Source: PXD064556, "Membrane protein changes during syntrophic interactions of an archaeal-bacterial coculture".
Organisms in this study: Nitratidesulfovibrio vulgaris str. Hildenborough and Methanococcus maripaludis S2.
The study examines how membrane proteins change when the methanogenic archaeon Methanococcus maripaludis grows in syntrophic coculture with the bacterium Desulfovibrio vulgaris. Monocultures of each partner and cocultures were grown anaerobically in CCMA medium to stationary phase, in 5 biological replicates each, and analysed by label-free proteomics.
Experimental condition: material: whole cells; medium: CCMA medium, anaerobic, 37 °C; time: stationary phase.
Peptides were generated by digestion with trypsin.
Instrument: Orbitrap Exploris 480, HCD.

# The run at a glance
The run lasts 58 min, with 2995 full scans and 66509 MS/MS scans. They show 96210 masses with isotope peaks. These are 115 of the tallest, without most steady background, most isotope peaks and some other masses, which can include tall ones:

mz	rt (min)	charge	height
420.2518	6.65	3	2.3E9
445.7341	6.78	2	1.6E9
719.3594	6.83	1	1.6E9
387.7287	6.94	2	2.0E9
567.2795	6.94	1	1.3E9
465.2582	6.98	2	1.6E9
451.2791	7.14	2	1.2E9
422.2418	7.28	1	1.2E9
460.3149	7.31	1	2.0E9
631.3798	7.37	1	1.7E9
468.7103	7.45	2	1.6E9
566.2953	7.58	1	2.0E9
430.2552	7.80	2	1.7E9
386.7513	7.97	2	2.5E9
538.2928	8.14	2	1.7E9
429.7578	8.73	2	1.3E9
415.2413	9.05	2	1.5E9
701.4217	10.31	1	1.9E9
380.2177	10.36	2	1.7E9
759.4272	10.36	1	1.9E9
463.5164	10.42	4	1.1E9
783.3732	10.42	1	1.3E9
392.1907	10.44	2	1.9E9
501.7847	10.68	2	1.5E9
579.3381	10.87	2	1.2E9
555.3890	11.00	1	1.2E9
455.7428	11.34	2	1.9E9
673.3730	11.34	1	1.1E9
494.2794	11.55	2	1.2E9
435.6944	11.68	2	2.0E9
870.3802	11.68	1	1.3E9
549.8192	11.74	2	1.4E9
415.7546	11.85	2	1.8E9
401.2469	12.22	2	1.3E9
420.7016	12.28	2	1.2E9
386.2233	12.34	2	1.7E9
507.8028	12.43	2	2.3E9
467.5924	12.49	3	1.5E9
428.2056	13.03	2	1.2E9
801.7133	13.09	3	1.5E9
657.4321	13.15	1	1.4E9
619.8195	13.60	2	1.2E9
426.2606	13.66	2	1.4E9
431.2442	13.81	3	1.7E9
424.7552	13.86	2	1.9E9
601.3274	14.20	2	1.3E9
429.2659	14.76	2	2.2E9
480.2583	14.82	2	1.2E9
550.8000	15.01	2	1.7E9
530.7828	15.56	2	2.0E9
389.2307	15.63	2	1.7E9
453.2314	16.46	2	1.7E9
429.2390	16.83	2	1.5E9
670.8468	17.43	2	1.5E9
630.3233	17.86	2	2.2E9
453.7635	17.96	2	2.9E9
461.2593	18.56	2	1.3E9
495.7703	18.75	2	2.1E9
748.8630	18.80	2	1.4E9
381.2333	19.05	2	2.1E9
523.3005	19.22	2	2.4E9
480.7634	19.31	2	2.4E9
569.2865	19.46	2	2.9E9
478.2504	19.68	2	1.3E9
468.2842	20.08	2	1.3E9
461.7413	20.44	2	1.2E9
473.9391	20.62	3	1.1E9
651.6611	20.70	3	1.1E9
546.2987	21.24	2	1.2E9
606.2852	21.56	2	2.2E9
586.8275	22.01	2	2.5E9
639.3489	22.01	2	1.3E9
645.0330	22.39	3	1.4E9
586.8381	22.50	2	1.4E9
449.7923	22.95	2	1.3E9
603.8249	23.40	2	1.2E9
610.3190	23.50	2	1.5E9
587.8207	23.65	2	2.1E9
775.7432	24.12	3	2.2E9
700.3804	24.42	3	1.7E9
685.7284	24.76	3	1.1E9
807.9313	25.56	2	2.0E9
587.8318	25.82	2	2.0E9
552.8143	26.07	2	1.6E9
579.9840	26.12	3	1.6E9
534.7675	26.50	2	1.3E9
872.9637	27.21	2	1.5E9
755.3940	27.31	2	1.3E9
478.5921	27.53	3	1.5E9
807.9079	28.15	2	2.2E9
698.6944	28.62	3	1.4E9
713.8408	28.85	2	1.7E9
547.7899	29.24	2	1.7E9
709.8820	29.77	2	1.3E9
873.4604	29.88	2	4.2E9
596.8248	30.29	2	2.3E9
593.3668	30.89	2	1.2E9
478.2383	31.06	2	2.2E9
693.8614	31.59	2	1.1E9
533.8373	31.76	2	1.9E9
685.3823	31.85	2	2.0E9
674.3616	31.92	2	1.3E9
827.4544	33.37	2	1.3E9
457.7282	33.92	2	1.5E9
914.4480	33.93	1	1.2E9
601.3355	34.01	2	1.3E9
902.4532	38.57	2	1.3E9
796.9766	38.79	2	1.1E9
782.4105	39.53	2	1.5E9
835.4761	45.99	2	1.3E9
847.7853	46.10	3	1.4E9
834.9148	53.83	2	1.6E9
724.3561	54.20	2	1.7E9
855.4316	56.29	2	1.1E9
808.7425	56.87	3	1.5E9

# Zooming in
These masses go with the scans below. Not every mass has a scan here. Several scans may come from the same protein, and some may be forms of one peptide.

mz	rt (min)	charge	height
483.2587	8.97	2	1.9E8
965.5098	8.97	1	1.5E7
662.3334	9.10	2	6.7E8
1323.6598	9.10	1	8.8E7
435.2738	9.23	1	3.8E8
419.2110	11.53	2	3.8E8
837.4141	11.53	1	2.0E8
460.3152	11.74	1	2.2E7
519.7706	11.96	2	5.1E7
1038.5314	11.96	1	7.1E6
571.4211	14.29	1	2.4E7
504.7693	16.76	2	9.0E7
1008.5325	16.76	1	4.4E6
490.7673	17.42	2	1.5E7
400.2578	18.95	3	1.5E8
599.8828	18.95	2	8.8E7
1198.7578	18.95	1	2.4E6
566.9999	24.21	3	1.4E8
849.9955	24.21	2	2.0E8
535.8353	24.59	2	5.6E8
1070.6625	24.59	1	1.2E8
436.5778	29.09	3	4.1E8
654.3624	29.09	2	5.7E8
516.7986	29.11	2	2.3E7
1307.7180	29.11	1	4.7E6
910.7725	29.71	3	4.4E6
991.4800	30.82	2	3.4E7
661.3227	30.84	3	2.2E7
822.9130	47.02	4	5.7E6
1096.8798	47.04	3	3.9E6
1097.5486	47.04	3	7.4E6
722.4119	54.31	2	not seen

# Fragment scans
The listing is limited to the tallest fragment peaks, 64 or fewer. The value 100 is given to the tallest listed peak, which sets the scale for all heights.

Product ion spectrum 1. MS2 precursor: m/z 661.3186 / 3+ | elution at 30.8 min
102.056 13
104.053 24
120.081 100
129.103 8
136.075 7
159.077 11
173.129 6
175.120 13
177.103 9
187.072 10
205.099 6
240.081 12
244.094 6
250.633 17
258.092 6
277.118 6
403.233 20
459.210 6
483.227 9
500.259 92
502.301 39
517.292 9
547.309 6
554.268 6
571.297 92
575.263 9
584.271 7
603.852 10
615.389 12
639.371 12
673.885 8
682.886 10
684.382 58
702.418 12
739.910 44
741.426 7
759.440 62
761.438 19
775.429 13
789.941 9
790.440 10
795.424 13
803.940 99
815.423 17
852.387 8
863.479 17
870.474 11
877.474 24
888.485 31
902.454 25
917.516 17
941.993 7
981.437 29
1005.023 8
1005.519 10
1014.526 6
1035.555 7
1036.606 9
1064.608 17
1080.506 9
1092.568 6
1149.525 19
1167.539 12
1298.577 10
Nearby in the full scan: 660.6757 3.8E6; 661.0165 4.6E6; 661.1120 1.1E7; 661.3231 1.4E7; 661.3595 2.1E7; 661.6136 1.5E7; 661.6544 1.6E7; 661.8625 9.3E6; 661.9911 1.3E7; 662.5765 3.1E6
Candidates: {"DAGFEKGFEVSMIAPNNR": "strong"}
Matched peaks: [(102.06, "imm E"), (104.05, "imm M"), (120.08, "imm F"), (159.08, "a2"), (175.12, "y1"), (177.10, "int. GF-CO"), (187.07, "b2"), (205.10, "int. GF"), (244.09, "b3"), (250.63, "y4++"), (277.12, "int. FE"), (500.26, "y4"), (554.27, "y5-NH3"), (571.30, "y5"), (575.26, "b11-H2O++"), (584.27, "b11++"), (684.38, "y6"), (815.42, "y7"), (852.39, "b8"), (902.45, "y8"), (981.44, "b9"), (1080.51, "b10"), (1149.53, "b11-H2O"), (1167.54, "b11"), (1298.58, "b12")]

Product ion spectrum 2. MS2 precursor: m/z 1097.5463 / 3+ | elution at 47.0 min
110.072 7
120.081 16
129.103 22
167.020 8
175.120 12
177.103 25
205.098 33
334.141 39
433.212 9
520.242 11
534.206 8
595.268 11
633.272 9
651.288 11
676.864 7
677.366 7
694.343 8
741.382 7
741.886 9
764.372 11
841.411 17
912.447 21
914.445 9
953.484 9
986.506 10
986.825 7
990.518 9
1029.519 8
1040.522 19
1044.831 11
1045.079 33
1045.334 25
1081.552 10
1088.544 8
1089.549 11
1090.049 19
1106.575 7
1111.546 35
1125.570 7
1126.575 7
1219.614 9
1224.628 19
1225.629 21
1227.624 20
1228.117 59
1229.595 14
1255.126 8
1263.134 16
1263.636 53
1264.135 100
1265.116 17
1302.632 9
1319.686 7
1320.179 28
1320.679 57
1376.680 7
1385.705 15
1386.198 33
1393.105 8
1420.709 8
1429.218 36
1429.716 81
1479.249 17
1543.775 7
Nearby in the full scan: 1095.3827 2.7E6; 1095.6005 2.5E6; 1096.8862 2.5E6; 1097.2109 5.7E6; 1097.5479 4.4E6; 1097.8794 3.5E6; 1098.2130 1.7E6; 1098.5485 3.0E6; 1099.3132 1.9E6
Candidates: {"GFEVSMIAPNNRYVN(deam)DEKIAQAFVSMMAR isolated at M+1": "weak", "GFEVSMIAPNN(deam)RYVNDEKIAQAFVSMMAR isolated at M+1": "very weak", "GFEVSMIAPN(deam)NRYVNDEKIAQAFVSMMAR isolated at M+1": "very weak"}
Matched peaks, assuming the first: [(120.08, "imm F"), (175.12, "y1"), (177.10, "a2"), (205.10, "b2"), (334.14, "b3"), (433.21, "b4"), (520.24, "b5"), (595.27, "y5"), (633.27, "b6-H2O"), (651.29, "b6"), (676.86, "y12++"), (677.37, "y12++ isotope"), (694.34, "y6"), (741.38, "y13++"), (741.89, "y13++ isotope"), (764.37, "b7"), (841.41, "y7"), (912.45, "y8"), (914.45, "b9-H2O"), (1040.52, "y9"), (1090.05, "b19++"), (1111.55, "y10"), (1125.57, "b20++"), (1219.61, "y21-NH3++"), (1224.63, "y11"), (1225.63, "y11 isotope"), (1228.12, "y21++"), (1255.13, "y22-NH3++"), (1263.64, "y22++"), (1264.14, "y22++ isotope"), (1320.18, "y23++"), (1320.68, "y23++ isotope"), (1376.68, "y24-H2O++"), (1385.71, "y24++"), (1386.20, "y24++ isotope"), (1420.71, "y25-NH3++"), (1429.22, "y25++"), (1429.72, "y25++ isotope")]

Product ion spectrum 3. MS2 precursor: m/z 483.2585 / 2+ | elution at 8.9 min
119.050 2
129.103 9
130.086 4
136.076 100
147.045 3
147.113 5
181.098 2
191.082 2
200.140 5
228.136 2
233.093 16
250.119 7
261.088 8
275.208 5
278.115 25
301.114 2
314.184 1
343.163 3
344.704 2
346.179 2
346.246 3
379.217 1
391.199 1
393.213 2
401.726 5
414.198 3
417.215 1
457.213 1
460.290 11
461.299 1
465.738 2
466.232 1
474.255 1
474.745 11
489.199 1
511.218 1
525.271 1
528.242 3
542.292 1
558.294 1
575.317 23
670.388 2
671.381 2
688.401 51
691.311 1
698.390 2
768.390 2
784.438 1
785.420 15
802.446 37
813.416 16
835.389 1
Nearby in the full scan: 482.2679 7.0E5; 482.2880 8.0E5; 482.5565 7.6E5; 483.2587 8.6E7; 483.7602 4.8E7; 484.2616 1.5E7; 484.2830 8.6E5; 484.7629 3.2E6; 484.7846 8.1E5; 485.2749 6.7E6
Candidates: {"YNLDNAKK": "very strong"}
Matched peaks: [(129.10, "y1-H2O"), (130.09, "y1-NH3"), (136.08, "imm Y"), (147.11, "y1"), (200.14, "int. AK"), (228.14, "int. NL"), (250.12, "a2"), (261.09, "b2-NH3"), (275.21, "y2"), (278.12, "b2"), (301.11, "int. DNA"), (314.18, "int. NAK"), (343.16, "int. NLD"), (344.70, "y6++"), (346.25, "y3"), (391.20, "b3"), (393.21, "y7-NH3++"), (401.73, "y7++"), (414.20, "int. LDNA"), (460.29, "y4"), (474.26, "prec-H2O++"), (474.75, "prec-NH3++"), (489.20, "b4-NH3"), (558.29, "y5-NH3"), (575.32, "y5"), (670.39, "y6-H2O"), (671.38, "y6-NH3"), (688.40, "y6"), (691.31, "b6"), (784.44, "y7-H2O"), (785.42, "y7-NH3"), (802.45, "y7")]

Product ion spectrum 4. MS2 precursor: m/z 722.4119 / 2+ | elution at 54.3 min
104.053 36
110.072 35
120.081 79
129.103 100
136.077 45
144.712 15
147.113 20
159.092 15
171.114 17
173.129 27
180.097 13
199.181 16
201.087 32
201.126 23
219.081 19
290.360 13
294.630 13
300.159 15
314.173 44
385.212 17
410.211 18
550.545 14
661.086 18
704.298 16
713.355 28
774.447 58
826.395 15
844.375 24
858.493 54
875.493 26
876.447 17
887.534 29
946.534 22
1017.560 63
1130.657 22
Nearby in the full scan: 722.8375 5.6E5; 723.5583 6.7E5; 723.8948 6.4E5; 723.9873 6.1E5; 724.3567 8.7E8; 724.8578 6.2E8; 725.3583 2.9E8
Candidates: {"EAIIAATDTAGIVAK": "very strong"}
Matched peaks: [(129.10, "y1-H2O"), (147.11, "y1"), (201.09, "b2"), (201.13, "y2-NH3"), (314.17, "b3"), (774.45, "y8"), (875.49, "y9"), (946.53, "y10"), (1017.56, "y11"), (1130.66, "y12")]

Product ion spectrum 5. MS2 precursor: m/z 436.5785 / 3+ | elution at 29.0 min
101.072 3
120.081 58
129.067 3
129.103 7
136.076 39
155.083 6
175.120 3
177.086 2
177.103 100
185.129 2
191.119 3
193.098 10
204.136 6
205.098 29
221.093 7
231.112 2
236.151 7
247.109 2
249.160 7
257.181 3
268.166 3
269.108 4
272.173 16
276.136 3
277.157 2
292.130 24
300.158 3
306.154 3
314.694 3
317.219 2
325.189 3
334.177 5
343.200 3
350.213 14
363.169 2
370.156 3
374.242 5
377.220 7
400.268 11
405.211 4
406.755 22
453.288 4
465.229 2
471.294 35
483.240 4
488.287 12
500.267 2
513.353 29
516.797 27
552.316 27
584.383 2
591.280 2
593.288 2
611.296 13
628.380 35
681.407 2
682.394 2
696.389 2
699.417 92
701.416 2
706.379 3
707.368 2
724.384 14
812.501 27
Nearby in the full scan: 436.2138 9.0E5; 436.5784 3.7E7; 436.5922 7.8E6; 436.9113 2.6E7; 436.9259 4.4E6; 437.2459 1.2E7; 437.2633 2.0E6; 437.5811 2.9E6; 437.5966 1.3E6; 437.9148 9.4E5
Candidates: {"GFAGYIADLKPR": "very strong"}
Matched peaks: [(101.07, "int. AG-CO"), (120.08, "imm F"), (129.07, "int. AG"), (136.08, "imm Y"), (175.12, "y1"), (177.10, "a2"), (185.13, "int. IA"), (193.10, "int. GY-CO"), (205.10, "b2"), (221.09, "int. GY"), (249.16, "int. YI-CO"), (257.18, "y4++"), (272.17, "y2"), (276.14, "b3"), (277.16, "int. YI"), (292.13, "int. AGY"), (300.16, "int. IAD"), (314.69, "y5++"), (334.18, "int. GYI"), (350.21, "y6++"), (400.27, "y3"), (406.76, "y7++"), (488.29, "y8++"), (513.35, "y4"), (516.80, "y9++"), (552.32, "y10++"), (628.38, "y5"), (681.41, "y6-H2O"), (682.39, "y6-NH3"), (699.42, "y6"), (812.50, "y7")]

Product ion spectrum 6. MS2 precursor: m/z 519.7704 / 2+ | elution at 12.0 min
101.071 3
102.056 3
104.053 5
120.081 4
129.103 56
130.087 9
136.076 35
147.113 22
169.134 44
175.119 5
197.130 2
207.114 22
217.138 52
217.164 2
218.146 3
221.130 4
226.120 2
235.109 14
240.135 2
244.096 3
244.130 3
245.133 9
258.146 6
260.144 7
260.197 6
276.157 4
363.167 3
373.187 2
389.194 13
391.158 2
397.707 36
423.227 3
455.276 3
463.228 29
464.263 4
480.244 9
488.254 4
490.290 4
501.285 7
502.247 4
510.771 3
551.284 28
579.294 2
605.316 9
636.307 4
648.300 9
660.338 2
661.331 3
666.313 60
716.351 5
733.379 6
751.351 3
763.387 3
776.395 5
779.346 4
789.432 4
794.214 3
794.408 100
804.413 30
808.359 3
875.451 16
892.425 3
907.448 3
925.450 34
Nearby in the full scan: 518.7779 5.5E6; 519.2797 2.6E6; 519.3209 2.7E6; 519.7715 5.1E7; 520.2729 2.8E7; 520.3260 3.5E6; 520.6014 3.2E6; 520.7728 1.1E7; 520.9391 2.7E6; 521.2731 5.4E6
Candidates: {"LMKDAGFEK": "very strong"}
Matched peaks: [(102.06, "imm E"), (104.05, "imm M"), (120.08, "imm F"), (129.10, "y1-H2O"), (130.09, "y1-NH3"), (147.11, "y1"), (217.14, "a2"), (244.13, "int. KD"), (245.13, "b2"), (258.15, "y2-H2O"), (260.14, "int. MK"), (276.16, "y2"), (373.19, "b7-H2O++"), (389.19, "y7-NH3++"), (397.71, "y7++"), (423.23, "y3"), (463.23, "y8++"), (480.24, "y4"), (488.25, "b4"), (551.28, "y5"), (648.30, "y6-H2O"), (666.31, "y6"), (763.39, "b7"), (776.40, "y7-H2O"), (794.41, "y7"), (892.43, "b8"), (925.45, "y8")]
Further peaks fit a co-eluting peptide: YAAQDTELK, 2+, precursor 519.76. Ions: b2 235.11, y2 260.20, y4 490.29, y5 605.32, y6 733.38, y7 804.41, y8 875.45

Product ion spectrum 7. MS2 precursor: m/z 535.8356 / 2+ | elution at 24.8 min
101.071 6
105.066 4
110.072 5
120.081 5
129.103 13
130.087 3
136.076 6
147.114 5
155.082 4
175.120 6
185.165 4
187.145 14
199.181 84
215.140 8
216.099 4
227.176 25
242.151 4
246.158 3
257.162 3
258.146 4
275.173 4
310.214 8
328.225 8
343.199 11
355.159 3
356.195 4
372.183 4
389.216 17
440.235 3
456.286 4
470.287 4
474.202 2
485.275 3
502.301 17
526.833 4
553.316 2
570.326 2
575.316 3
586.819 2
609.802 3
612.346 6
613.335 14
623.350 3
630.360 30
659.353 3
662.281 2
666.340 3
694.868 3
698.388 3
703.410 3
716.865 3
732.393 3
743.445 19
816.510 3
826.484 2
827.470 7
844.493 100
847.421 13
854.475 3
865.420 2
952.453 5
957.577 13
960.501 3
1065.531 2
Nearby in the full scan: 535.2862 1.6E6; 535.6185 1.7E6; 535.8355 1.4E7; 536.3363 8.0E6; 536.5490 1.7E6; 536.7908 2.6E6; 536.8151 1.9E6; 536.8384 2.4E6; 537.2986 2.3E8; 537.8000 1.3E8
Candidates: {"IITIQLNQK": "very strong"}
Matched peaks: [(101.07, "imm Q"), (129.10, "y1-H2O"), (130.09, "y1-NH3"), (147.11, "y1"), (187.15, "int. IT-CO"), (199.18, "a2"), (215.14, "int. IT"), (227.18, "b2"), (242.15, "int. IQ"), (257.16, "y2-H2O"), (258.15, "y2-NH3"), (275.17, "y2"), (310.21, "b3-H2O"), (328.23, "b3"), (343.20, "int. TIQ"), (356.20, "int. QLN"), (389.22, "y3"), (456.29, "int. ITIQ"), (470.29, "y8-H2O++"), (485.28, "y4-NH3"), (502.30, "y4"), (526.83, "prec-H2O++"), (613.34, "y5-NH3"), (630.36, "y5"), (743.45, "y6"), (826.48, "y7-H2O"), (827.47, "y7-NH3"), (844.49, "y7"), (957.58, "y8")]

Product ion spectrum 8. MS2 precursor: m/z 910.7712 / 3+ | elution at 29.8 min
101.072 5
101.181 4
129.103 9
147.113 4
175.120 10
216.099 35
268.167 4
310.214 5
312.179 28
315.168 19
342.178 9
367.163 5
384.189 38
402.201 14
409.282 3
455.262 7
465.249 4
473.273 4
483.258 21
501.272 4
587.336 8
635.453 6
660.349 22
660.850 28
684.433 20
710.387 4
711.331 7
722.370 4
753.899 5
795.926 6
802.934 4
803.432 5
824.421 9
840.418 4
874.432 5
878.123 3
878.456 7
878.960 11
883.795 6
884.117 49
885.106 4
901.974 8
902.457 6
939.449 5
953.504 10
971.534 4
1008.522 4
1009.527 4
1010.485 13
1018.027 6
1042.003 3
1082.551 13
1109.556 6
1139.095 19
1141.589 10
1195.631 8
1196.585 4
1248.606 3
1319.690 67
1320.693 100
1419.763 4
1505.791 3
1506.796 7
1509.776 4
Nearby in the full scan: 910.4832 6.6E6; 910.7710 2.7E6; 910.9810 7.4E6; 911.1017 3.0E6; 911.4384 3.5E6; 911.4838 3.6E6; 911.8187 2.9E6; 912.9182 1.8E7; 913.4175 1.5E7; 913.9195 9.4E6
Candidates: unidentified
A peptide near this m/z would explain some peaks: SQVSVPLVADIHFDHR, 2+, precursor 910.49. Ions: y1 175.12, b2 216.10, y2 312.18, b3 315.17, b4 402.20, y5 711.33, y6 824.42, y7 939.45, y8 1010.49, y9 1109.56, y11 1319.69, y13 1505.79

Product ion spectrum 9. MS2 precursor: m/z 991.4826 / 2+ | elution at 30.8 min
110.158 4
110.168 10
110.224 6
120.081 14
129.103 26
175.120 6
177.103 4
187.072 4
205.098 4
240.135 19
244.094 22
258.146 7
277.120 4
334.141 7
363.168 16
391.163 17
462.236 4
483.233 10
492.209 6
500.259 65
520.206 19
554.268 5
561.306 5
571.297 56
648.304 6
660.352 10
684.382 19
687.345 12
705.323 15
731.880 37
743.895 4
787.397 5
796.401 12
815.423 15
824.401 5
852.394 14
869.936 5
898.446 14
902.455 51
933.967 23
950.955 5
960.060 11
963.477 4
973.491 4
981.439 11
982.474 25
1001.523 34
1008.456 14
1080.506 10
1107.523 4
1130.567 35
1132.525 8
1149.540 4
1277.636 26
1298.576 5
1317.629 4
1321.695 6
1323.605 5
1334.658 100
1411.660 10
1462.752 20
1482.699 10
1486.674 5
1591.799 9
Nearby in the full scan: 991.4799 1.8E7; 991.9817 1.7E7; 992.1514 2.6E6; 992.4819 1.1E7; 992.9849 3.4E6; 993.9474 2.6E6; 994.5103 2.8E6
The same neutral mass as scan 1, in a different charge state and at about the same time. The peaks in common include scan 1's b10, b12, y1, y4, y5, y6, y7 and y8.
Candidates: {"DAGFEKGFEVSMIAPNNR": "very strong"}
Matched peaks: [(120.08, "imm F"), (175.12, "y1"), (177.10, "int. GF-CO"), (187.07, "b2"), (205.10, "int. GF"), (240.14, "int. EK-H2O"), (244.09, "b3"), (258.15, "int. EK"), (277.12, "int. FE"), (334.14, "int. GFE"), (363.17, "a4"), (391.16, "b4"), (462.24, "int. GFEK"), (483.23, "y4-NH3"), (492.21, "a5"), (500.26, "y4"), (520.21, "b5"), (554.27, "y5-NH3"), (571.30, "y5"), (648.30, "b6"), (684.38, "y6"), (705.32, "b7"), (731.88, "y13++"), (787.40, "y14-H2O++"), (796.40, "y14++"), (815.42, "y7"), (824.40, "a8"), (852.39, "b8"), (869.94, "y15++"), (898.45, "y16++"), (902.46, "y8"), (933.97, "y17++"), (981.44, "b9"), (982.47, "prec-H2O++"), (1001.52, "y9"), (1080.51, "b10"), (1130.57, "y10"), (1277.64, "y11"), (1298.58, "b12"), (1317.63, "y12-NH3"), (1334.66, "y12"), (1411.66, "b13"), (1462.75, "y13"), (1482.70, "b14"), (1591.80, "y14")]
Further peaks fit a co-eluting peptide: RAPMAIM(ox)ESEKIIYSEVPEDEEVYK, 3+, precursor 991.48. Ions: y8 1008.46, y9 1107.52, y11 1323.61, y12 1486.67

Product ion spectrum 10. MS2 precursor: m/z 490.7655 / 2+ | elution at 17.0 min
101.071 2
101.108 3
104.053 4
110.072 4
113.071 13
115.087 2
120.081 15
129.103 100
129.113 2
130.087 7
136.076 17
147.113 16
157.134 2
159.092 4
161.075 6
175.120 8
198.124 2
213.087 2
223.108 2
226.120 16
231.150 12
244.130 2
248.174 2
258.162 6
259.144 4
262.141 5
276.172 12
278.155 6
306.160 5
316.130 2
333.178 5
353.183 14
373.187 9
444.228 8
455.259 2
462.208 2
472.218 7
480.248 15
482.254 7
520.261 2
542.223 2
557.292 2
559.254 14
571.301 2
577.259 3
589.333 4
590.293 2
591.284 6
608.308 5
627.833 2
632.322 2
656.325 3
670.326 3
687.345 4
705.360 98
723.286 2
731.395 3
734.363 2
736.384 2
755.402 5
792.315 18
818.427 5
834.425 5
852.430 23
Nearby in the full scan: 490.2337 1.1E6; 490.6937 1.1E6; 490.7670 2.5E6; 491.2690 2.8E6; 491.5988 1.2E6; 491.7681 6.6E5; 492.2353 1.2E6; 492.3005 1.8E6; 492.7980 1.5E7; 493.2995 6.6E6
Candidates: {"KFPQFADK": "very strong"}
Matched peaks: [(101.07, "imm Q"), (101.11, "a1"), (120.08, "imm F"), (129.10, "y1-H2O"), (130.09, "y1-NH3"), (147.11, "y1"), (198.12, "int. PQ-CO"), (226.12, "int. PQ"), (244.13, "y2-H2O"), (248.17, "a2"), (258.16, "b2-H2O"), (259.14, "b2-NH3"), (262.14, "y2"), (276.17, "b2"), (333.18, "y3"), (353.18, "y6++"), (373.19, "int. FPQ"), (444.23, "int. PQFA"), (480.25, "y4"), (482.25, "prec-NH3++"), (520.26, "int. FPQF"), (559.25, "int. PQFAD"), (590.29, "y5-H2O"), (591.28, "y5-NH3"), (608.31, "y5"), (687.35, "y6-H2O"), (705.36, "y6"), (834.43, "b7"), (852.43, "y7")]

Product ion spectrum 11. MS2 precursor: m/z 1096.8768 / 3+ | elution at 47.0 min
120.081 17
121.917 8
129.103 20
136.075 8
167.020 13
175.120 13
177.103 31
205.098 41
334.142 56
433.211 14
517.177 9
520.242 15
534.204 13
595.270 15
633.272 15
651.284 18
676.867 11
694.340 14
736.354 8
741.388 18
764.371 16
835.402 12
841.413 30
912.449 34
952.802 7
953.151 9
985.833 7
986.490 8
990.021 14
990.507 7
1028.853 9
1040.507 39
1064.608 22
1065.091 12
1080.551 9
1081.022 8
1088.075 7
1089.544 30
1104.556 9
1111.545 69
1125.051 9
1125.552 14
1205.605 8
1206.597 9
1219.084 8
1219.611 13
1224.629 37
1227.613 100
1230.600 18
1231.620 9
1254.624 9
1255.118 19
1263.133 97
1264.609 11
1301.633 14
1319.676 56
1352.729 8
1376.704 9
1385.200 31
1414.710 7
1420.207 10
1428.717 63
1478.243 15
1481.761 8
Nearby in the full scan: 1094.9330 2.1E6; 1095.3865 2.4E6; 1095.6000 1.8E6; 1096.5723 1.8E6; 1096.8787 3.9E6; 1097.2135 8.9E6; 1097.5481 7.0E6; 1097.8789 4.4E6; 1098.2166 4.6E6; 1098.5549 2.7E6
Candidates: {"GFEVSMIAPNNRYVNDEKIAQAFVSMMAR": "very strong"}
Matched peaks: [(120.08, "imm F"), (136.08, "imm Y"), (175.12, "y1"), (177.10, "a2"), (205.10, "b2"), (334.14, "b3"), (433.21, "b4"), (520.24, "b5"), (595.27, "y5"), (633.27, "b6-H2O"), (651.28, "b6"), (676.87, "y12++"), (694.34, "y6"), (741.39, "y13++"), (764.37, "b7"), (835.40, "b8"), (841.41, "y7"), (912.45, "y8"), (985.83, "y26+++"), (1028.85, "y27+++"), (1040.51, "y9"), (1081.02, "b19-NH3++"), (1089.54, "b19++"), (1111.55, "y10"), (1125.05, "b20++"), (1125.55, "b20++ isotope"), (1224.63, "y11"), (1227.61, "y21++"), (1254.62, "y22-NH3++"), (1255.12, "y22-NH3++ isotope"), (1263.13, "y22++"), (1319.68, "y23++"), (1352.73, "y12"), (1385.20, "y24++"), (1420.21, "y25-NH3++"), (1428.72, "y25++"), (1478.24, "y26++"), (1481.76, "y13")]

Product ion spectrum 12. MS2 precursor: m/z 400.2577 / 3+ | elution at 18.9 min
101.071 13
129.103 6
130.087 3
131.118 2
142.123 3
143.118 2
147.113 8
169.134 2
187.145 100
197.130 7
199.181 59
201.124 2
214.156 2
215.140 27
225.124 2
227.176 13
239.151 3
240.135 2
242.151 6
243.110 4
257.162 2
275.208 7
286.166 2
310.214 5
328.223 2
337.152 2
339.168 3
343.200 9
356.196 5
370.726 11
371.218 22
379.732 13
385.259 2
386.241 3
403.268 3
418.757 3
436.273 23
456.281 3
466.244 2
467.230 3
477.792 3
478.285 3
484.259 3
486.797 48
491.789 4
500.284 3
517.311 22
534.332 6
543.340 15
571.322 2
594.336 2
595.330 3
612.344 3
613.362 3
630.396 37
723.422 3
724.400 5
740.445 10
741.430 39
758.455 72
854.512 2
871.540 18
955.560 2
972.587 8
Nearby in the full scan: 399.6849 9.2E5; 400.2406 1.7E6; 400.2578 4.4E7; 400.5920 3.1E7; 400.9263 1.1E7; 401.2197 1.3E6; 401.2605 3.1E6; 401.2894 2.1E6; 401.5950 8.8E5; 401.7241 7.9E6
Relative to scan 7, the neutral mass is about 128.09 Da heavier. The peaks in common include that scan's b2, b3 and y1. Shifted by that mass: scan 7's y2 to 403.27 (y3 here), y3 to 517.31 (y4 here), y4 to 630.40 (y5 here), y5 to 758.46 (y6 here), y6 to 871.54 (y7 here).
Candidates: {"IITIQLNQKK": "very strong"}
Matched peaks: [(101.07, "imm Q"), (129.10, "y1-H2O"), (130.09, "y1-NH3"), (147.11, "y1"), (187.15, "int. IT-CO"), (197.13, "int. IT-H2O"), (199.18, "a2"), (214.16, "int. IQ-CO"), (215.14, "int. IT"), (227.18, "b2"), (242.15, "int. IQ"), (243.11, "int. NQ"), (257.16, "int. QK"), (275.21, "y2"), (310.21, "b3-H2O"), (328.22, "b3"), (343.20, "int. TIQ"), (356.20, "int. QLN"), (371.22, "y6-NH3++"), (379.73, "y6++"), (385.26, "y3-H2O"), (386.24, "y3-NH3"), (403.27, "y3"), (436.27, "y7++"), (456.28, "int. ITIQ"), (477.79, "y8-H2O++"), (478.29, "y8-NH3++"), (486.80, "y8++"), (500.28, "y4-NH3"), (517.31, "y4"), (534.33, "y9-H2O++"), (543.34, "y9++"), (630.40, "y5"), (741.43, "y6-NH3"), (758.46, "y6"), (854.51, "y7-NH3"), (871.54, "y7"), (955.56, "y8-NH3"), (972.59, "y8")]

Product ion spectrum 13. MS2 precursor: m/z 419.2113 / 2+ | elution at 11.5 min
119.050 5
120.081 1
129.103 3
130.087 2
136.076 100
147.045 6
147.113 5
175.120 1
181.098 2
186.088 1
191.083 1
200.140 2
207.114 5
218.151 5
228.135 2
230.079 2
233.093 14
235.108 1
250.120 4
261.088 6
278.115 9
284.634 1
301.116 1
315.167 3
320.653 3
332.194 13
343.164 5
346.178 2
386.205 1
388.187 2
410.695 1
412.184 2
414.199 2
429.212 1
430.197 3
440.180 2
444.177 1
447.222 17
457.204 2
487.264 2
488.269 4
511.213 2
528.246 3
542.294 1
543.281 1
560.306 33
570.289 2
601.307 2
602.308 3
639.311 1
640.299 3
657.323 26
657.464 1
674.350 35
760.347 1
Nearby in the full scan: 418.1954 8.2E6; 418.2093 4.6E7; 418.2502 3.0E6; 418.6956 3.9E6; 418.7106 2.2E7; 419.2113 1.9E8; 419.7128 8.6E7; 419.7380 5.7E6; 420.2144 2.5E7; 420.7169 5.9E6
Compared with scan 3, this peptide measures about 128.09 Da lighter. The peaks in common include that scan's b2 and y1. Shifted by that mass: that scan's y3 to 218.15 (y2 here), y4 to 332.19 (y3 here), y5 to 447.22 (y4 here), y6 to 560.31 (y5 here), y7 to 674.35 (y6 here).
Candidates: {"YNLDNAK": "very strong"}
Matched peaks: [(129.10, "y1-H2O"), (130.09, "y1-NH3"), (136.08, "imm Y"), (147.11, "y1"), (186.09, "int. NA"), (200.14, "y2-H2O"), (218.15, "y2"), (228.14, "int. NL"), (230.08, "int. DN"), (250.12, "a2"), (261.09, "b2-NH3"), (278.12, "b2"), (301.12, "int. DNA"), (315.17, "y3-NH3"), (332.19, "y3"), (343.16, "int. NLD"), (410.70, "prec-NH3++"), (414.20, "int. LDNA"), (429.21, "y4-H2O"), (430.20, "y4-NH3"), (447.22, "y4"), (457.20, "int. NLDN"), (542.29, "y5-H2O"), (543.28, "y5-NH3"), (560.31, "y5"), (657.32, "y6-NH3"), (674.35, "y6")]

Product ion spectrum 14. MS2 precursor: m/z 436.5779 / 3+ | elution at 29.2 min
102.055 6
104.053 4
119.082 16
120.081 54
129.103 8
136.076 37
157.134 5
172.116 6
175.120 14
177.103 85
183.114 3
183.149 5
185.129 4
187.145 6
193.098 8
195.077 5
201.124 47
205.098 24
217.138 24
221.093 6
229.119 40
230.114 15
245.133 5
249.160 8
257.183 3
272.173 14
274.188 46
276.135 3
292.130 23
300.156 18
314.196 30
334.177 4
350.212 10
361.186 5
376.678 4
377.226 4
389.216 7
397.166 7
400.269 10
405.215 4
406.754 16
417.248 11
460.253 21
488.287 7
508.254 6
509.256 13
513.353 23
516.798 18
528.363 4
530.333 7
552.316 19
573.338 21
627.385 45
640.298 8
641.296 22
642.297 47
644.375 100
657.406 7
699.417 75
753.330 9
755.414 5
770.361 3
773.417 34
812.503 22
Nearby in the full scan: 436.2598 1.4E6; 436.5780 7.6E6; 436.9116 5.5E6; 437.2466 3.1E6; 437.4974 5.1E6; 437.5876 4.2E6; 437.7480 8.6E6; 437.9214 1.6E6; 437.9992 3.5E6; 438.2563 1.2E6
The same precursor as scan 5 and at about the same time. Shared peaks include that scan's y4++, y6, y6++, y7, y7++, y8++, y9++ and y10++.
Candidates: {"GFAGYIADLKPR": "very strong"}
Matched peaks: [(120.08, "imm F"), (136.08, "imm Y"), (175.12, "y1"), (177.10, "a2"), (205.10, "b2"), (257.18, "y4++"), (272.17, "y2"), (276.14, "b3"), (292.13, "int. AGY"), (300.16, "int. IAD"), (334.18, "int. GYI"), (350.21, "y6++"), (400.27, "y3"), (405.22, "int. AGYI"), (406.75, "y7++"), (488.29, "y8++"), (513.35, "y4"), (516.80, "y9++"), (552.32, "y10++"), (699.42, "y6"), (812.50, "y7")]

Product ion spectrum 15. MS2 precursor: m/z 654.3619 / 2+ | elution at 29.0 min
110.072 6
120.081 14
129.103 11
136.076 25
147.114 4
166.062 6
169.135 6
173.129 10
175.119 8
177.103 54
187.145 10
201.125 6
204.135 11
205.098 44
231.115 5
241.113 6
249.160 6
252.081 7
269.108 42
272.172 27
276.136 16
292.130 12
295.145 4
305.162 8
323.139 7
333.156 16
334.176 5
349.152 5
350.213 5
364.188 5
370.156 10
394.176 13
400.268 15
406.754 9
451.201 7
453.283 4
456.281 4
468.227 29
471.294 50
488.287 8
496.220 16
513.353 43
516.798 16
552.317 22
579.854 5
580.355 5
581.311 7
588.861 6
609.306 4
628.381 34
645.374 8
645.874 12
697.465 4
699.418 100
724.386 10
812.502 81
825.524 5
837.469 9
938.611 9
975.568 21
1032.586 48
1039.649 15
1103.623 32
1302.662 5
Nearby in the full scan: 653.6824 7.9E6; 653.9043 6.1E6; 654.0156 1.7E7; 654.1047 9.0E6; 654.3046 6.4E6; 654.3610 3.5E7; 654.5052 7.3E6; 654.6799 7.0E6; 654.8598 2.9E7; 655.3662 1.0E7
Same neutral mass as scan 14, in a different charge state and at about the same time. The peaks in common include that scan's y4, y6, y6++, y7, y7++, y8++, y9++ and y10++.
Candidates: {"GFAGYIADLKPR": "very strong"}
Matched peaks: [(120.08, "imm F"), (136.08, "imm Y"), (175.12, "y1"), (177.10, "a2"), (205.10, "b2"), (272.17, "y2"), (276.14, "b3"), (292.13, "int. AGY"), (305.16, "a4"), (333.16, "b4"), (334.18, "int. GYI"), (350.21, "y6++"), (400.27, "y3"), (406.75, "y7++"), (468.23, "a5"), (488.29, "y8++"), (496.22, "b5"), (513.35, "y4"), (516.80, "y9++"), (552.32, "y10++"), (581.31, "a6"), (609.31, "b6"), (628.38, "y5"), (699.42, "y6"), (812.50, "y7"), (975.57, "y8"), (1032.59, "y9"), (1103.62, "y10")]
Further peaks fit a co-eluting peptide: MHTLQLLPGIGK, 2+, precursor 654.38. Ions: y1 147.11, y2 204.14, b2 269.11, b3 370.16, y5 471.29, y7 697.47, b6 724.39, y8 825.52, b7 837.47, y9 938.61, y10 1039.65

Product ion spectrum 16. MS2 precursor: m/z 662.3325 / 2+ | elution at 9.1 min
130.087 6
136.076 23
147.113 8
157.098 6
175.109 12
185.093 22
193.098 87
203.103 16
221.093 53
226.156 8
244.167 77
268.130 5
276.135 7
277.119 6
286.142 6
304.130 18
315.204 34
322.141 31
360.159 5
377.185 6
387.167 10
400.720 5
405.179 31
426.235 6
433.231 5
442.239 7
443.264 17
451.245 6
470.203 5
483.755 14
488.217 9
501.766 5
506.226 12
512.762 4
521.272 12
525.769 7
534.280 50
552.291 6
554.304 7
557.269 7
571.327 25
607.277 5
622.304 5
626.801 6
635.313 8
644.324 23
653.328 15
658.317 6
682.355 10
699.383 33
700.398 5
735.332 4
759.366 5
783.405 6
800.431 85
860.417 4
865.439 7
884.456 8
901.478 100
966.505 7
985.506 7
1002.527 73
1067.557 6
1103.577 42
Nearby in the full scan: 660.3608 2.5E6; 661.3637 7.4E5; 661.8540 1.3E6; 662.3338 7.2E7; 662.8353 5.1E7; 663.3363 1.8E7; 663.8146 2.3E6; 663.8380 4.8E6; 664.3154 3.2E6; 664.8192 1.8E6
Candidates: {"GYTTTTQQQAPK": "very strong"}
Matched peaks: [(130.09, "y1-NH3"), (136.08, "imm Y"), (147.11, "y1"), (175.11, "int. TT-CO"), (185.09, "int. TT-H2O"), (193.10, "a2"), (203.10, "int. TT"), (221.09, "b2"), (226.16, "y2-H2O"), (244.17, "y2"), (304.13, "b3-H2O"), (315.20, "y3"), (322.14, "b3"), (400.72, "y7++"), (405.18, "b4-H2O"), (426.24, "y4-NH3"), (442.24, "y8-H2O++"), (443.26, "y4"), (451.25, "y8++"), (501.77, "y9++"), (506.23, "b5-H2O"), (552.29, "y10++"), (571.33, "y5"), (607.28, "b6-H2O"), (653.33, "prec-H2O++"), (682.36, "y6-NH3"), (699.38, "y6"), (735.33, "b7-H2O"), (783.41, "y7-NH3"), (800.43, "y7"), (884.46, "y8-NH3"), (901.48, "y8"), (985.51, "y9-NH3"), (1002.53, "y9"), (1103.58, "y10")]

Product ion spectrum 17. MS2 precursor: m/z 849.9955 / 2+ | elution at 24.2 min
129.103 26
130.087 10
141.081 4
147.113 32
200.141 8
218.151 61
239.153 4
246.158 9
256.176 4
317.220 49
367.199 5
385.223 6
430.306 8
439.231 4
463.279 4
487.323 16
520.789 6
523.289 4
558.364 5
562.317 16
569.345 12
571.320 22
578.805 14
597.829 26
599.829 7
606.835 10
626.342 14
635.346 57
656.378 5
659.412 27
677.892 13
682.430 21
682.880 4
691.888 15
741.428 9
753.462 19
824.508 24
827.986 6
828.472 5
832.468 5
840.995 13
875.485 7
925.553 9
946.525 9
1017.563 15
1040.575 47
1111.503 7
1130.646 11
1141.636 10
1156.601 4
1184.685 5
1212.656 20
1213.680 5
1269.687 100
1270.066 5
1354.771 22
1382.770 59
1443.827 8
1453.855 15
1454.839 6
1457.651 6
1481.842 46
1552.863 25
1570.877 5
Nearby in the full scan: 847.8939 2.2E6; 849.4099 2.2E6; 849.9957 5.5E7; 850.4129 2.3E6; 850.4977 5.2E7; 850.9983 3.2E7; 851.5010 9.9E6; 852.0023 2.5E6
Against scan 4, the neutral mass is about 255.17 Da heavier. The peaks in common include that scan's y1, y9, y10, y11 and y12. Moved by the same mass: scan 4's b3 to 569.35 (b5 here).
Candidates: {"VREAIIAATDTAGIVAK": "very strong"}
Matched peaks: [(129.10, "y1-H2O"), (130.09, "y1-NH3"), (147.11, "y1"), (200.14, "y2-H2O"), (218.15, "y2"), (239.15, "b2-NH3"), (256.18, "b2"), (317.22, "y3"), (385.22, "b3"), (430.31, "y4"), (439.23, "b4-NH3"), (463.28, "b9++"), (487.32, "y5"), (520.79, "b10++"), (558.36, "y6"), (562.32, "b11-H2O++"), (569.35, "b5"), (571.32, "b11++"), (597.83, "b12-H2O++"), (606.84, "b12++"), (626.34, "b13-H2O++"), (635.35, "b13++"), (659.41, "y7"), (682.43, "b6"), (682.88, "b14-H2O++"), (691.89, "b14++"), (741.43, "b15++"), (753.46, "b7"), (824.51, "b8"), (841.00, "prec-H2O++"), (875.49, "y9"), (925.55, "b9"), (946.53, "y10"), (1017.56, "y11"), (1040.58, "b10"), (1130.65, "y12"), (1141.64, "b11"), (1212.66, "b12"), (1269.69, "b13"), (1354.77, "a14"), (1382.77, "b14"), (1443.83, "y15"), (1481.84, "b15"), (1552.86, "b16")]

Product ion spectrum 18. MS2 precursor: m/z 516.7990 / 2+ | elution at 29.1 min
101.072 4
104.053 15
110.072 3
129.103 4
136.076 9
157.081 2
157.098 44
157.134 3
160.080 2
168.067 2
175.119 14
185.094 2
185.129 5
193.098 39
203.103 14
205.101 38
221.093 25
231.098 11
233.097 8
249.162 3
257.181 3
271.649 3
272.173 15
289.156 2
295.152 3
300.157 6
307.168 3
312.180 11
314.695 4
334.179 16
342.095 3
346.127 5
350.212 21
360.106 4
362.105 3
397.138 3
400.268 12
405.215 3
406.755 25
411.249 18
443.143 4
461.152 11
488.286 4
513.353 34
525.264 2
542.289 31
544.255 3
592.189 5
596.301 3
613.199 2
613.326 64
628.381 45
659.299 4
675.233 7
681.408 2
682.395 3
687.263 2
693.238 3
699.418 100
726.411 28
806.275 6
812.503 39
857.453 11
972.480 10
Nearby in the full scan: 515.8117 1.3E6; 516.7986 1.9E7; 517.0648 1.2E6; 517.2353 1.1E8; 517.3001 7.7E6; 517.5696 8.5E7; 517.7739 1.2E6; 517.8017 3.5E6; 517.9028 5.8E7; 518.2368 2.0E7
Relative to scan 15, this peptide measures about 275.13 Da lighter. The two peak together, so the shorter may have broken off the longer in the ion source. The peaks in common include scan 15's y3, y4, y5, y6, y6++, y7, y7++ and y8++. Moved by the same mass: that scan's b5 to 221.09 (b2 here), b6 to 334.18 (b3 here).
Candidates: {"GYIADLKPR": "very strong"}
Matched peaks: [(136.08, "imm Y"), (157.13, "int. IA-CO"), (175.12, "y1"), (185.13, "int. IA"), (193.10, "a2"), (221.09, "b2"), (257.18, "y4++"), (272.17, "y2"), (300.16, "int. IAD"), (314.70, "y5++"), (334.18, "b3"), (350.21, "y6++"), (400.27, "y3"), (405.22, "b4"), (406.76, "y7++"), (488.29, "y8++"), (513.35, "y4"), (628.38, "y5"), (681.41, "y6-H2O"), (682.40, "y6-NH3"), (699.42, "y6"), (812.50, "y7")]

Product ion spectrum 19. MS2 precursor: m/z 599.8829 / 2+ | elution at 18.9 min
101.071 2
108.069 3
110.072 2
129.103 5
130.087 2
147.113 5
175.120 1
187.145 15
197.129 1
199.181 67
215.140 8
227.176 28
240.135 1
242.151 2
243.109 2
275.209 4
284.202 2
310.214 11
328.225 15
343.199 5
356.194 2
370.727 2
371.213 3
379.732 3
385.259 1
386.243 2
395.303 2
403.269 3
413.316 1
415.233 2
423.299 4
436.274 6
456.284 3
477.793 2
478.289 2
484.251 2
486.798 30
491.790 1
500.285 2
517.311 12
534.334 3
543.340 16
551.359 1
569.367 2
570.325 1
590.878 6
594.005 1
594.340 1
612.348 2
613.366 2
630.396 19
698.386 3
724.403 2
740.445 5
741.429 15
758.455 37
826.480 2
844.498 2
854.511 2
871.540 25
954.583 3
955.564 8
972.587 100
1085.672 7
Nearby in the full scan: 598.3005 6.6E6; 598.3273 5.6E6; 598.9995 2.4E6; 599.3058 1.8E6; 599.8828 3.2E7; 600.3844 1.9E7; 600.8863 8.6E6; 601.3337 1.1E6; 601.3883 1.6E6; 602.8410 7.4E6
Same neutral mass as scan 12, in a different charge state and at about the same time. Shared peaks include scan 12's y5, y6, y6++, y7, y7++, y8, y8++ and y9++.
Candidates: {"IITIQLNQKK": "very strong"}
Matched peaks: [(101.07, "imm Q"), (129.10, "y1-H2O"), (130.09, "y1-NH3"), (147.11, "y1"), (187.15, "int. IT-CO"), (197.13, "int. IT-H2O"), (199.18, "a2"), (215.14, "int. IT"), (227.18, "b2"), (242.15, "int. IQ"), (243.11, "int. NQ"), (275.21, "y2"), (310.21, "b3-H2O"), (328.23, "b3"), (343.20, "int. TIQ"), (356.19, "int. QLN"), (371.21, "y6-NH3++"), (379.73, "y6++"), (385.26, "y3-H2O"), (386.24, "y3-NH3"), (403.27, "y3"), (423.30, "b4-H2O"), (436.27, "y7++"), (456.28, "int. ITIQ"), (477.79, "y8-H2O++"), (478.29, "y8-NH3++"), (484.25, "int. QLNQ"), (486.80, "y8++"), (500.29, "y4-NH3"), (517.31, "y4"), (534.33, "y9-H2O++"), (543.34, "y9++"), (551.36, "b5-H2O"), (569.37, "b5"), (590.88, "prec-H2O++"), (613.37, "y5-NH3"), (630.40, "y5"), (741.43, "y6-NH3"), (758.46, "y6"), (854.51, "y7-NH3"), (871.54, "y7"), (954.58, "y8-H2O"), (955.56, "y8-NH3"), (972.59, "y8"), (1085.67, "y9")]

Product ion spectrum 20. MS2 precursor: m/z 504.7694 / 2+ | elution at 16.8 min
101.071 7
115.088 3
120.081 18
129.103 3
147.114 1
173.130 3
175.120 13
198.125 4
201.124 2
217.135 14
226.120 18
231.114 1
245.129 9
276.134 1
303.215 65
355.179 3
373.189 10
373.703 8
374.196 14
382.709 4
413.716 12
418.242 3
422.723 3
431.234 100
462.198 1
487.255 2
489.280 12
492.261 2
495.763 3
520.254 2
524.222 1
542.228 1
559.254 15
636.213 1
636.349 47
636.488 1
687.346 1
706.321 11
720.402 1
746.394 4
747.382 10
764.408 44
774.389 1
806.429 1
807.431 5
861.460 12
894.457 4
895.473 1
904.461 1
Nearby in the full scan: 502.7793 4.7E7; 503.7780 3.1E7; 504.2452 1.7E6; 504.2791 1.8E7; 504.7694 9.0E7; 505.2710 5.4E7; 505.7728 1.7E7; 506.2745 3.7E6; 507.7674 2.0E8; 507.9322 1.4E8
Candidates: {"FPQFADKR": "very strong"}
Matched peaks: [(101.07, "imm Q"), (120.08, "imm F"), (175.12, "y1"), (198.13, "int. PQ-CO"), (217.14, "a2"), (226.12, "int. PQ"), (245.13, "b2"), (276.13, "int. QF"), (303.22, "y2"), (355.18, "b3-H2O"), (373.19, "b3"), (373.70, "y6-H2O++"), (374.20, "y6-NH3++"), (382.71, "y6++"), (418.24, "y3"), (422.72, "y7-NH3++"), (431.23, "y7++"), (462.20, "int. QFAD"), (489.28, "y4"), (492.26, "a4"), (495.76, "prec-H2O++"), (520.25, "b4"), (559.25, "int. PQFAD"), (636.35, "y5"), (687.35, "int. PQFADK"), (706.32, "b6"), (746.39, "y6-H2O"), (747.38, "y6-NH3"), (764.41, "y6"), (861.46, "y7")]

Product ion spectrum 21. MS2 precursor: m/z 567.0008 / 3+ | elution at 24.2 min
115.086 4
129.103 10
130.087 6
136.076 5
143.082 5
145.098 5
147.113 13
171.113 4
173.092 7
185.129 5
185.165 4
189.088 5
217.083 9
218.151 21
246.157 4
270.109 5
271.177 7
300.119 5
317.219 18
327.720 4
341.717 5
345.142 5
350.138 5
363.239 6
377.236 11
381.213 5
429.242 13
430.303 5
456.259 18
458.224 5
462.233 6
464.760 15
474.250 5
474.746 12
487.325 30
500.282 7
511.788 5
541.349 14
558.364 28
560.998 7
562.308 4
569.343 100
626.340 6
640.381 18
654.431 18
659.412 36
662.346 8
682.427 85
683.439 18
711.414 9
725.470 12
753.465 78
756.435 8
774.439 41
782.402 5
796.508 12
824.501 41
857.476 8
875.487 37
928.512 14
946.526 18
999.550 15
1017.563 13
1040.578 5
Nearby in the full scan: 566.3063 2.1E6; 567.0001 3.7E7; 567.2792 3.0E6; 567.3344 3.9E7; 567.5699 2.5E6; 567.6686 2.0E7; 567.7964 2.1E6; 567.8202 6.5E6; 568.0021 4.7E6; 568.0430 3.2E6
Same neutral mass as scan 17, at another charge and at about the same time. Shared peaks include that scan's y3, y4, y5, y6, y7, y9, y10 and y11.
Candidates: {"VREAIIAATDTAGIVAK": "very strong"}
Matched peaks: [(115.09, "int. AA-CO"), (129.10, "y1-H2O"), (130.09, "y1-NH3"), (143.08, "int. AA"), (145.10, "int. AT-CO"), (147.11, "y1"), (171.11, "int. GI"), (173.09, "int. AT"), (185.13, "int. AI"), (189.09, "int. TD-CO"), (217.08, "int. TD"), (218.15, "y2"), (317.22, "y3"), (341.72, "b6++"), (345.14, "int. DTAG"), (377.24, "b7++"), (429.24, "y9-H2O++"), (430.30, "y4"), (456.26, "b4"), (464.76, "y10-H2O++"), (487.33, "y5"), (500.28, "y11-H2O++"), (511.79, "b10-H2O++"), (541.35, "a5"), (558.36, "y6"), (561.00, "prec-H2O+++"), (562.31, "b11-H2O++"), (569.34, "b5"), (626.34, "b13-H2O++"), (654.43, "a6"), (659.41, "y7"), (682.43, "b6"), (725.47, "a7"), (753.47, "b7"), (756.44, "y8-H2O"), (774.44, "y8"), (796.51, "a8"), (824.50, "b8"), (857.48, "y9-H2O"), (875.49, "y9"), (928.51, "y10-H2O"), (946.53, "y10"), (999.55, "y11-H2O"), (1017.56, "y11"), (1040.58, "b10")]

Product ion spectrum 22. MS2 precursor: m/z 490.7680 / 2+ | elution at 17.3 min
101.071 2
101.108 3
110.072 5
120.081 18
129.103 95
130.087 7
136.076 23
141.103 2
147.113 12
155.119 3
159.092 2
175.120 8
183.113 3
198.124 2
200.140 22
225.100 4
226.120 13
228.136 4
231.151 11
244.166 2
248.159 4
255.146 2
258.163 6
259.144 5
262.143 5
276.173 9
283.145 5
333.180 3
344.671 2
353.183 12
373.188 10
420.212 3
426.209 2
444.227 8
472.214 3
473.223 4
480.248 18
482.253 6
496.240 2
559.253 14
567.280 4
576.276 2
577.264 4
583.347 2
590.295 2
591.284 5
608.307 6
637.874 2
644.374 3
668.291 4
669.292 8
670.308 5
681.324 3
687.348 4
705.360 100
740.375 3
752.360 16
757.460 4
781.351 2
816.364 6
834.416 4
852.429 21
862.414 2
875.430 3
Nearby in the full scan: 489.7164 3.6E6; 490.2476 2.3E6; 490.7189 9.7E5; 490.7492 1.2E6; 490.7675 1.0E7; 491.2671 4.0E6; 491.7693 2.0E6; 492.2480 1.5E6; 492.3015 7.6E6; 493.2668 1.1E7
Same precursor as scan 10 and at about the same time. Recurring here: scan 10's y1, y2, y3, y4, y5, y6, y6++ and y7.
Candidates: {"KFPQFADK": "very strong"}
Matched peaks: [(101.07, "imm Q"), (101.11, "a1"), (120.08, "imm F"), (129.10, "y1-H2O"), (130.09, "y1-NH3"), (147.11, "y1"), (198.12, "int. PQ-CO"), (226.12, "int. PQ"), (258.16, "b2-H2O"), (259.14, "b2-NH3"), (262.14, "y2"), (276.17, "b2"), (333.18, "y3"), (344.67, "y6-NH3++"), (353.18, "y6++"), (373.19, "int. FPQ"), (444.23, "int. PQFA"), (480.25, "y4"), (482.25, "prec-NH3++"), (559.25, "int. PQFAD"), (590.30, "y5-H2O"), (591.28, "y5-NH3"), (608.31, "y5"), (687.35, "y6-H2O"), (705.36, "y6"), (834.42, "b7"), (852.43, "y7")]
Further peaks fit a co-eluting peptide: NIANFGDTK, 2+, precursor 490.25. Ions: b2 228.14, y2 248.16, y4 420.21, y5 567.28, y6 681.32, y7 752.36

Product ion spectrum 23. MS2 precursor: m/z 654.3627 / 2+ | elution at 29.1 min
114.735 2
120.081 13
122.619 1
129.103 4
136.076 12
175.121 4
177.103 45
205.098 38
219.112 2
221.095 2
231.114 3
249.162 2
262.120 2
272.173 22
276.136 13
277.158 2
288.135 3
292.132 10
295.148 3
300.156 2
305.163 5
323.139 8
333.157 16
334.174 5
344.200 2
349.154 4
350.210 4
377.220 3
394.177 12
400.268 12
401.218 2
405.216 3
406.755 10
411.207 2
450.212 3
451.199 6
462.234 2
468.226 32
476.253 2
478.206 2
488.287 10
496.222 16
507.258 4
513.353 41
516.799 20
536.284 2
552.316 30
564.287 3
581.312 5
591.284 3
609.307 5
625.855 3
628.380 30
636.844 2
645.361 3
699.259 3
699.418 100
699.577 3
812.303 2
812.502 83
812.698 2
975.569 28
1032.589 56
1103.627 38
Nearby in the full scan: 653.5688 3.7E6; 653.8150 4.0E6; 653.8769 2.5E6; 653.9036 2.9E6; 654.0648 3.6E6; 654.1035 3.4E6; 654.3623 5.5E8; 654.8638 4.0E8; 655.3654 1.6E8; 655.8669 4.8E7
The same neutral mass as scan 14, in a different charge state and at about the same time. The peaks in common include that scan's y4, y6, y6++, y7, y7++, y8++, y9++ and y10++.
Candidates: {"GFAGYIADLKPR": "very strong"}
Matched peaks: [(120.08, "imm F"), (136.08, "imm Y"), (175.12, "y1"), (177.10, "a2"), (205.10, "b2"), (219.11, "int. FA"), (221.10, "int. GY"), (249.16, "int. YI-CO"), (272.17, "y2"), (276.14, "b3"), (277.16, "int. YI"), (292.13, "int. AGY"), (300.16, "int. IAD"), (305.16, "a4"), (333.16, "b4"), (350.21, "y6++"), (400.27, "y3"), (405.22, "int. AGYI"), (406.76, "y7++"), (468.23, "a5"), (478.21, "b5-H2O"), (488.29, "y8++"), (496.22, "b5"), (513.35, "y4"), (516.80, "y9++"), (552.32, "y10++"), (581.31, "a6"), (609.31, "b6"), (625.86, "y11++"), (628.38, "y5"), (645.36, "prec-H2O++"), (699.42, "y6"), (812.50, "y7"), (975.57, "y8"), (1032.59, "y9"), (1103.63, "y10")]

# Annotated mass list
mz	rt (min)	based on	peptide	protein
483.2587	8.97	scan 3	YNLDNAKK	Oligopeptide/dipeptide ABC transporter, periplasmic oligopeptide/dipeptide-binding protein (Q72FP4)
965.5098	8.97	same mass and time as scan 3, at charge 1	YNLDNAKK	Oligopeptide/dipeptide ABC transporter, periplasmic oligopeptide/dipeptide-binding protein (Q72FP4)
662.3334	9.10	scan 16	GYTTTTQQQAPK	Oligopeptide/dipeptide ABC transporter, periplasmic oligopeptide/dipeptide-binding protein (Q72FP4)
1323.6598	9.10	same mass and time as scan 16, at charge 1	GYTTTTQQQAPK	Oligopeptide/dipeptide ABC transporter, periplasmic oligopeptide/dipeptide-binding protein (Q72FP4)
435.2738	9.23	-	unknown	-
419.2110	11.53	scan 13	YNLDNAK	Oligopeptide/dipeptide ABC transporter, periplasmic oligopeptide/dipeptide-binding protein (Q72FP4)
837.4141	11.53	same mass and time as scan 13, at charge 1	YNLDNAK	Oligopeptide/dipeptide ABC transporter, periplasmic oligopeptide/dipeptide-binding protein (Q72FP4)
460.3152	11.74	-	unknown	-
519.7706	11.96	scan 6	LMKDAGFEK	Oligopeptide/dipeptide ABC transporter, periplasmic oligopeptide/dipeptide-binding protein (Q72FP4)
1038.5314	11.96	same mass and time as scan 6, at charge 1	LMKDAGFEK	Oligopeptide/dipeptide ABC transporter, periplasmic oligopeptide/dipeptide-binding protein (Q72FP4)
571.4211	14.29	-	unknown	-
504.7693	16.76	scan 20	FPQFADKR	Oligopeptide/dipeptide ABC transporter, periplasmic oligopeptide/dipeptide-binding protein (Q72FP4)
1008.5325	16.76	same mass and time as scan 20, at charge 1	FPQFADKR	Oligopeptide/dipeptide ABC transporter, periplasmic oligopeptide/dipeptide-binding protein (Q72FP4)
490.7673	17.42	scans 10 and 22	KFPQFADK	Oligopeptide/dipeptide ABC transporter, periplasmic oligopeptide/dipeptide-binding protein (Q72FP4)
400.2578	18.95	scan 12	IITIQLNQKK	Oligopeptide/dipeptide ABC transporter, periplasmic oligopeptide/dipeptide-binding protein (Q72FP4)
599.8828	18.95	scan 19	IITIQLNQKK	Oligopeptide/dipeptide ABC transporter, periplasmic oligopeptide/dipeptide-binding protein (Q72FP4)
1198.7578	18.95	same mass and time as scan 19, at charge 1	IITIQLNQKK	Oligopeptide/dipeptide ABC transporter, periplasmic oligopeptide/dipeptide-binding protein (Q72FP4)
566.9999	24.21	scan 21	VREAIIAATDTAGIVAK	Oligopeptide/dipeptide ABC transporter, periplasmic oligopeptide/dipeptide-binding protein (Q72FP4)
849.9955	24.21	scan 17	VREAIIAATDTAGIVAK	Oligopeptide/dipeptide ABC transporter, periplasmic oligopeptide/dipeptide-binding protein (Q72FP4)
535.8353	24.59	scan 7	IITIQLNQK	Oligopeptide/dipeptide ABC transporter, periplasmic oligopeptide/dipeptide-binding protein (Q72FP4)
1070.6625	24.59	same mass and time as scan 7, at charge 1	IITIQLNQK	Oligopeptide/dipeptide ABC transporter, periplasmic oligopeptide/dipeptide-binding protein (Q72FP4)
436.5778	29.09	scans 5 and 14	GFAGYIADLKPR	Oligopeptide/dipeptide ABC transporter, periplasmic oligopeptide/dipeptide-binding protein (Q72FP4)
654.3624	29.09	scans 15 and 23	GFAGYIADLKPR	Oligopeptide/dipeptide ABC transporter, periplasmic oligopeptide/dipeptide-binding protein (Q72FP4)
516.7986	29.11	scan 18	GYIADLKPR	Oligopeptide/dipeptide ABC transporter, periplasmic oligopeptide/dipeptide-binding protein (Q72FP4)
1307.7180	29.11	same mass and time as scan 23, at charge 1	GFAGYIADLKPR	Oligopeptide/dipeptide ABC transporter, periplasmic oligopeptide/dipeptide-binding protein (Q72FP4)
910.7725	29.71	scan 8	unknown	-
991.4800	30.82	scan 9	DAGFEKGFEVSMIAPNNR	Oligopeptide/dipeptide ABC transporter, periplasmic oligopeptide/dipeptide-binding protein (Q72FP4)
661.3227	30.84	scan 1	DAGFEKGFEVSMIAPNNR	Oligopeptide/dipeptide ABC transporter, periplasmic oligopeptide/dipeptide-binding protein (Q72FP4)
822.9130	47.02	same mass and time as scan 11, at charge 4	GFEVSMIAPNNRYVNDEKIAQAFVSMMAR	Oligopeptide/dipeptide ABC transporter, periplasmic oligopeptide/dipeptide-binding protein (Q72FP4)
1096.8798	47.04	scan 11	GFEVSMIAPNNRYVNDEKIAQAFVSMMAR	Oligopeptide/dipeptide ABC transporter, periplasmic oligopeptide/dipeptide-binding protein (Q72FP4)
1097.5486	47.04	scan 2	GFEVSMIAPNNRYVN(deam)DEKIAQAFVSMMAR isolated at M+1 (uncertain)	Oligopeptide/dipeptide ABC transporter, periplasmic oligopeptide/dipeptide-binding protein (Q72FP4)
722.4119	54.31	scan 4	EAIIAATDTAGIVAK	Oligopeptide/dipeptide ABC transporter, periplasmic oligopeptide/dipeptide-binding protein (Q72FP4)

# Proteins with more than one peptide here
- Scans 1, 2, 3, 4, 5, 6, 7, 9, 10, 11, 12, 13, 14, 15, 16, 17, 18, 19, 20, 21, 22 and 23: 14 peptides of Oligopeptide/dipeptide ABC transporter, periplasmic oligopeptide/dipeptide-binding protein (DVU_0169, Q72FP4, Nitratidesulfovibrio vulgaris). These scans cover residues 275-309 and 313-382 of its 520 residues.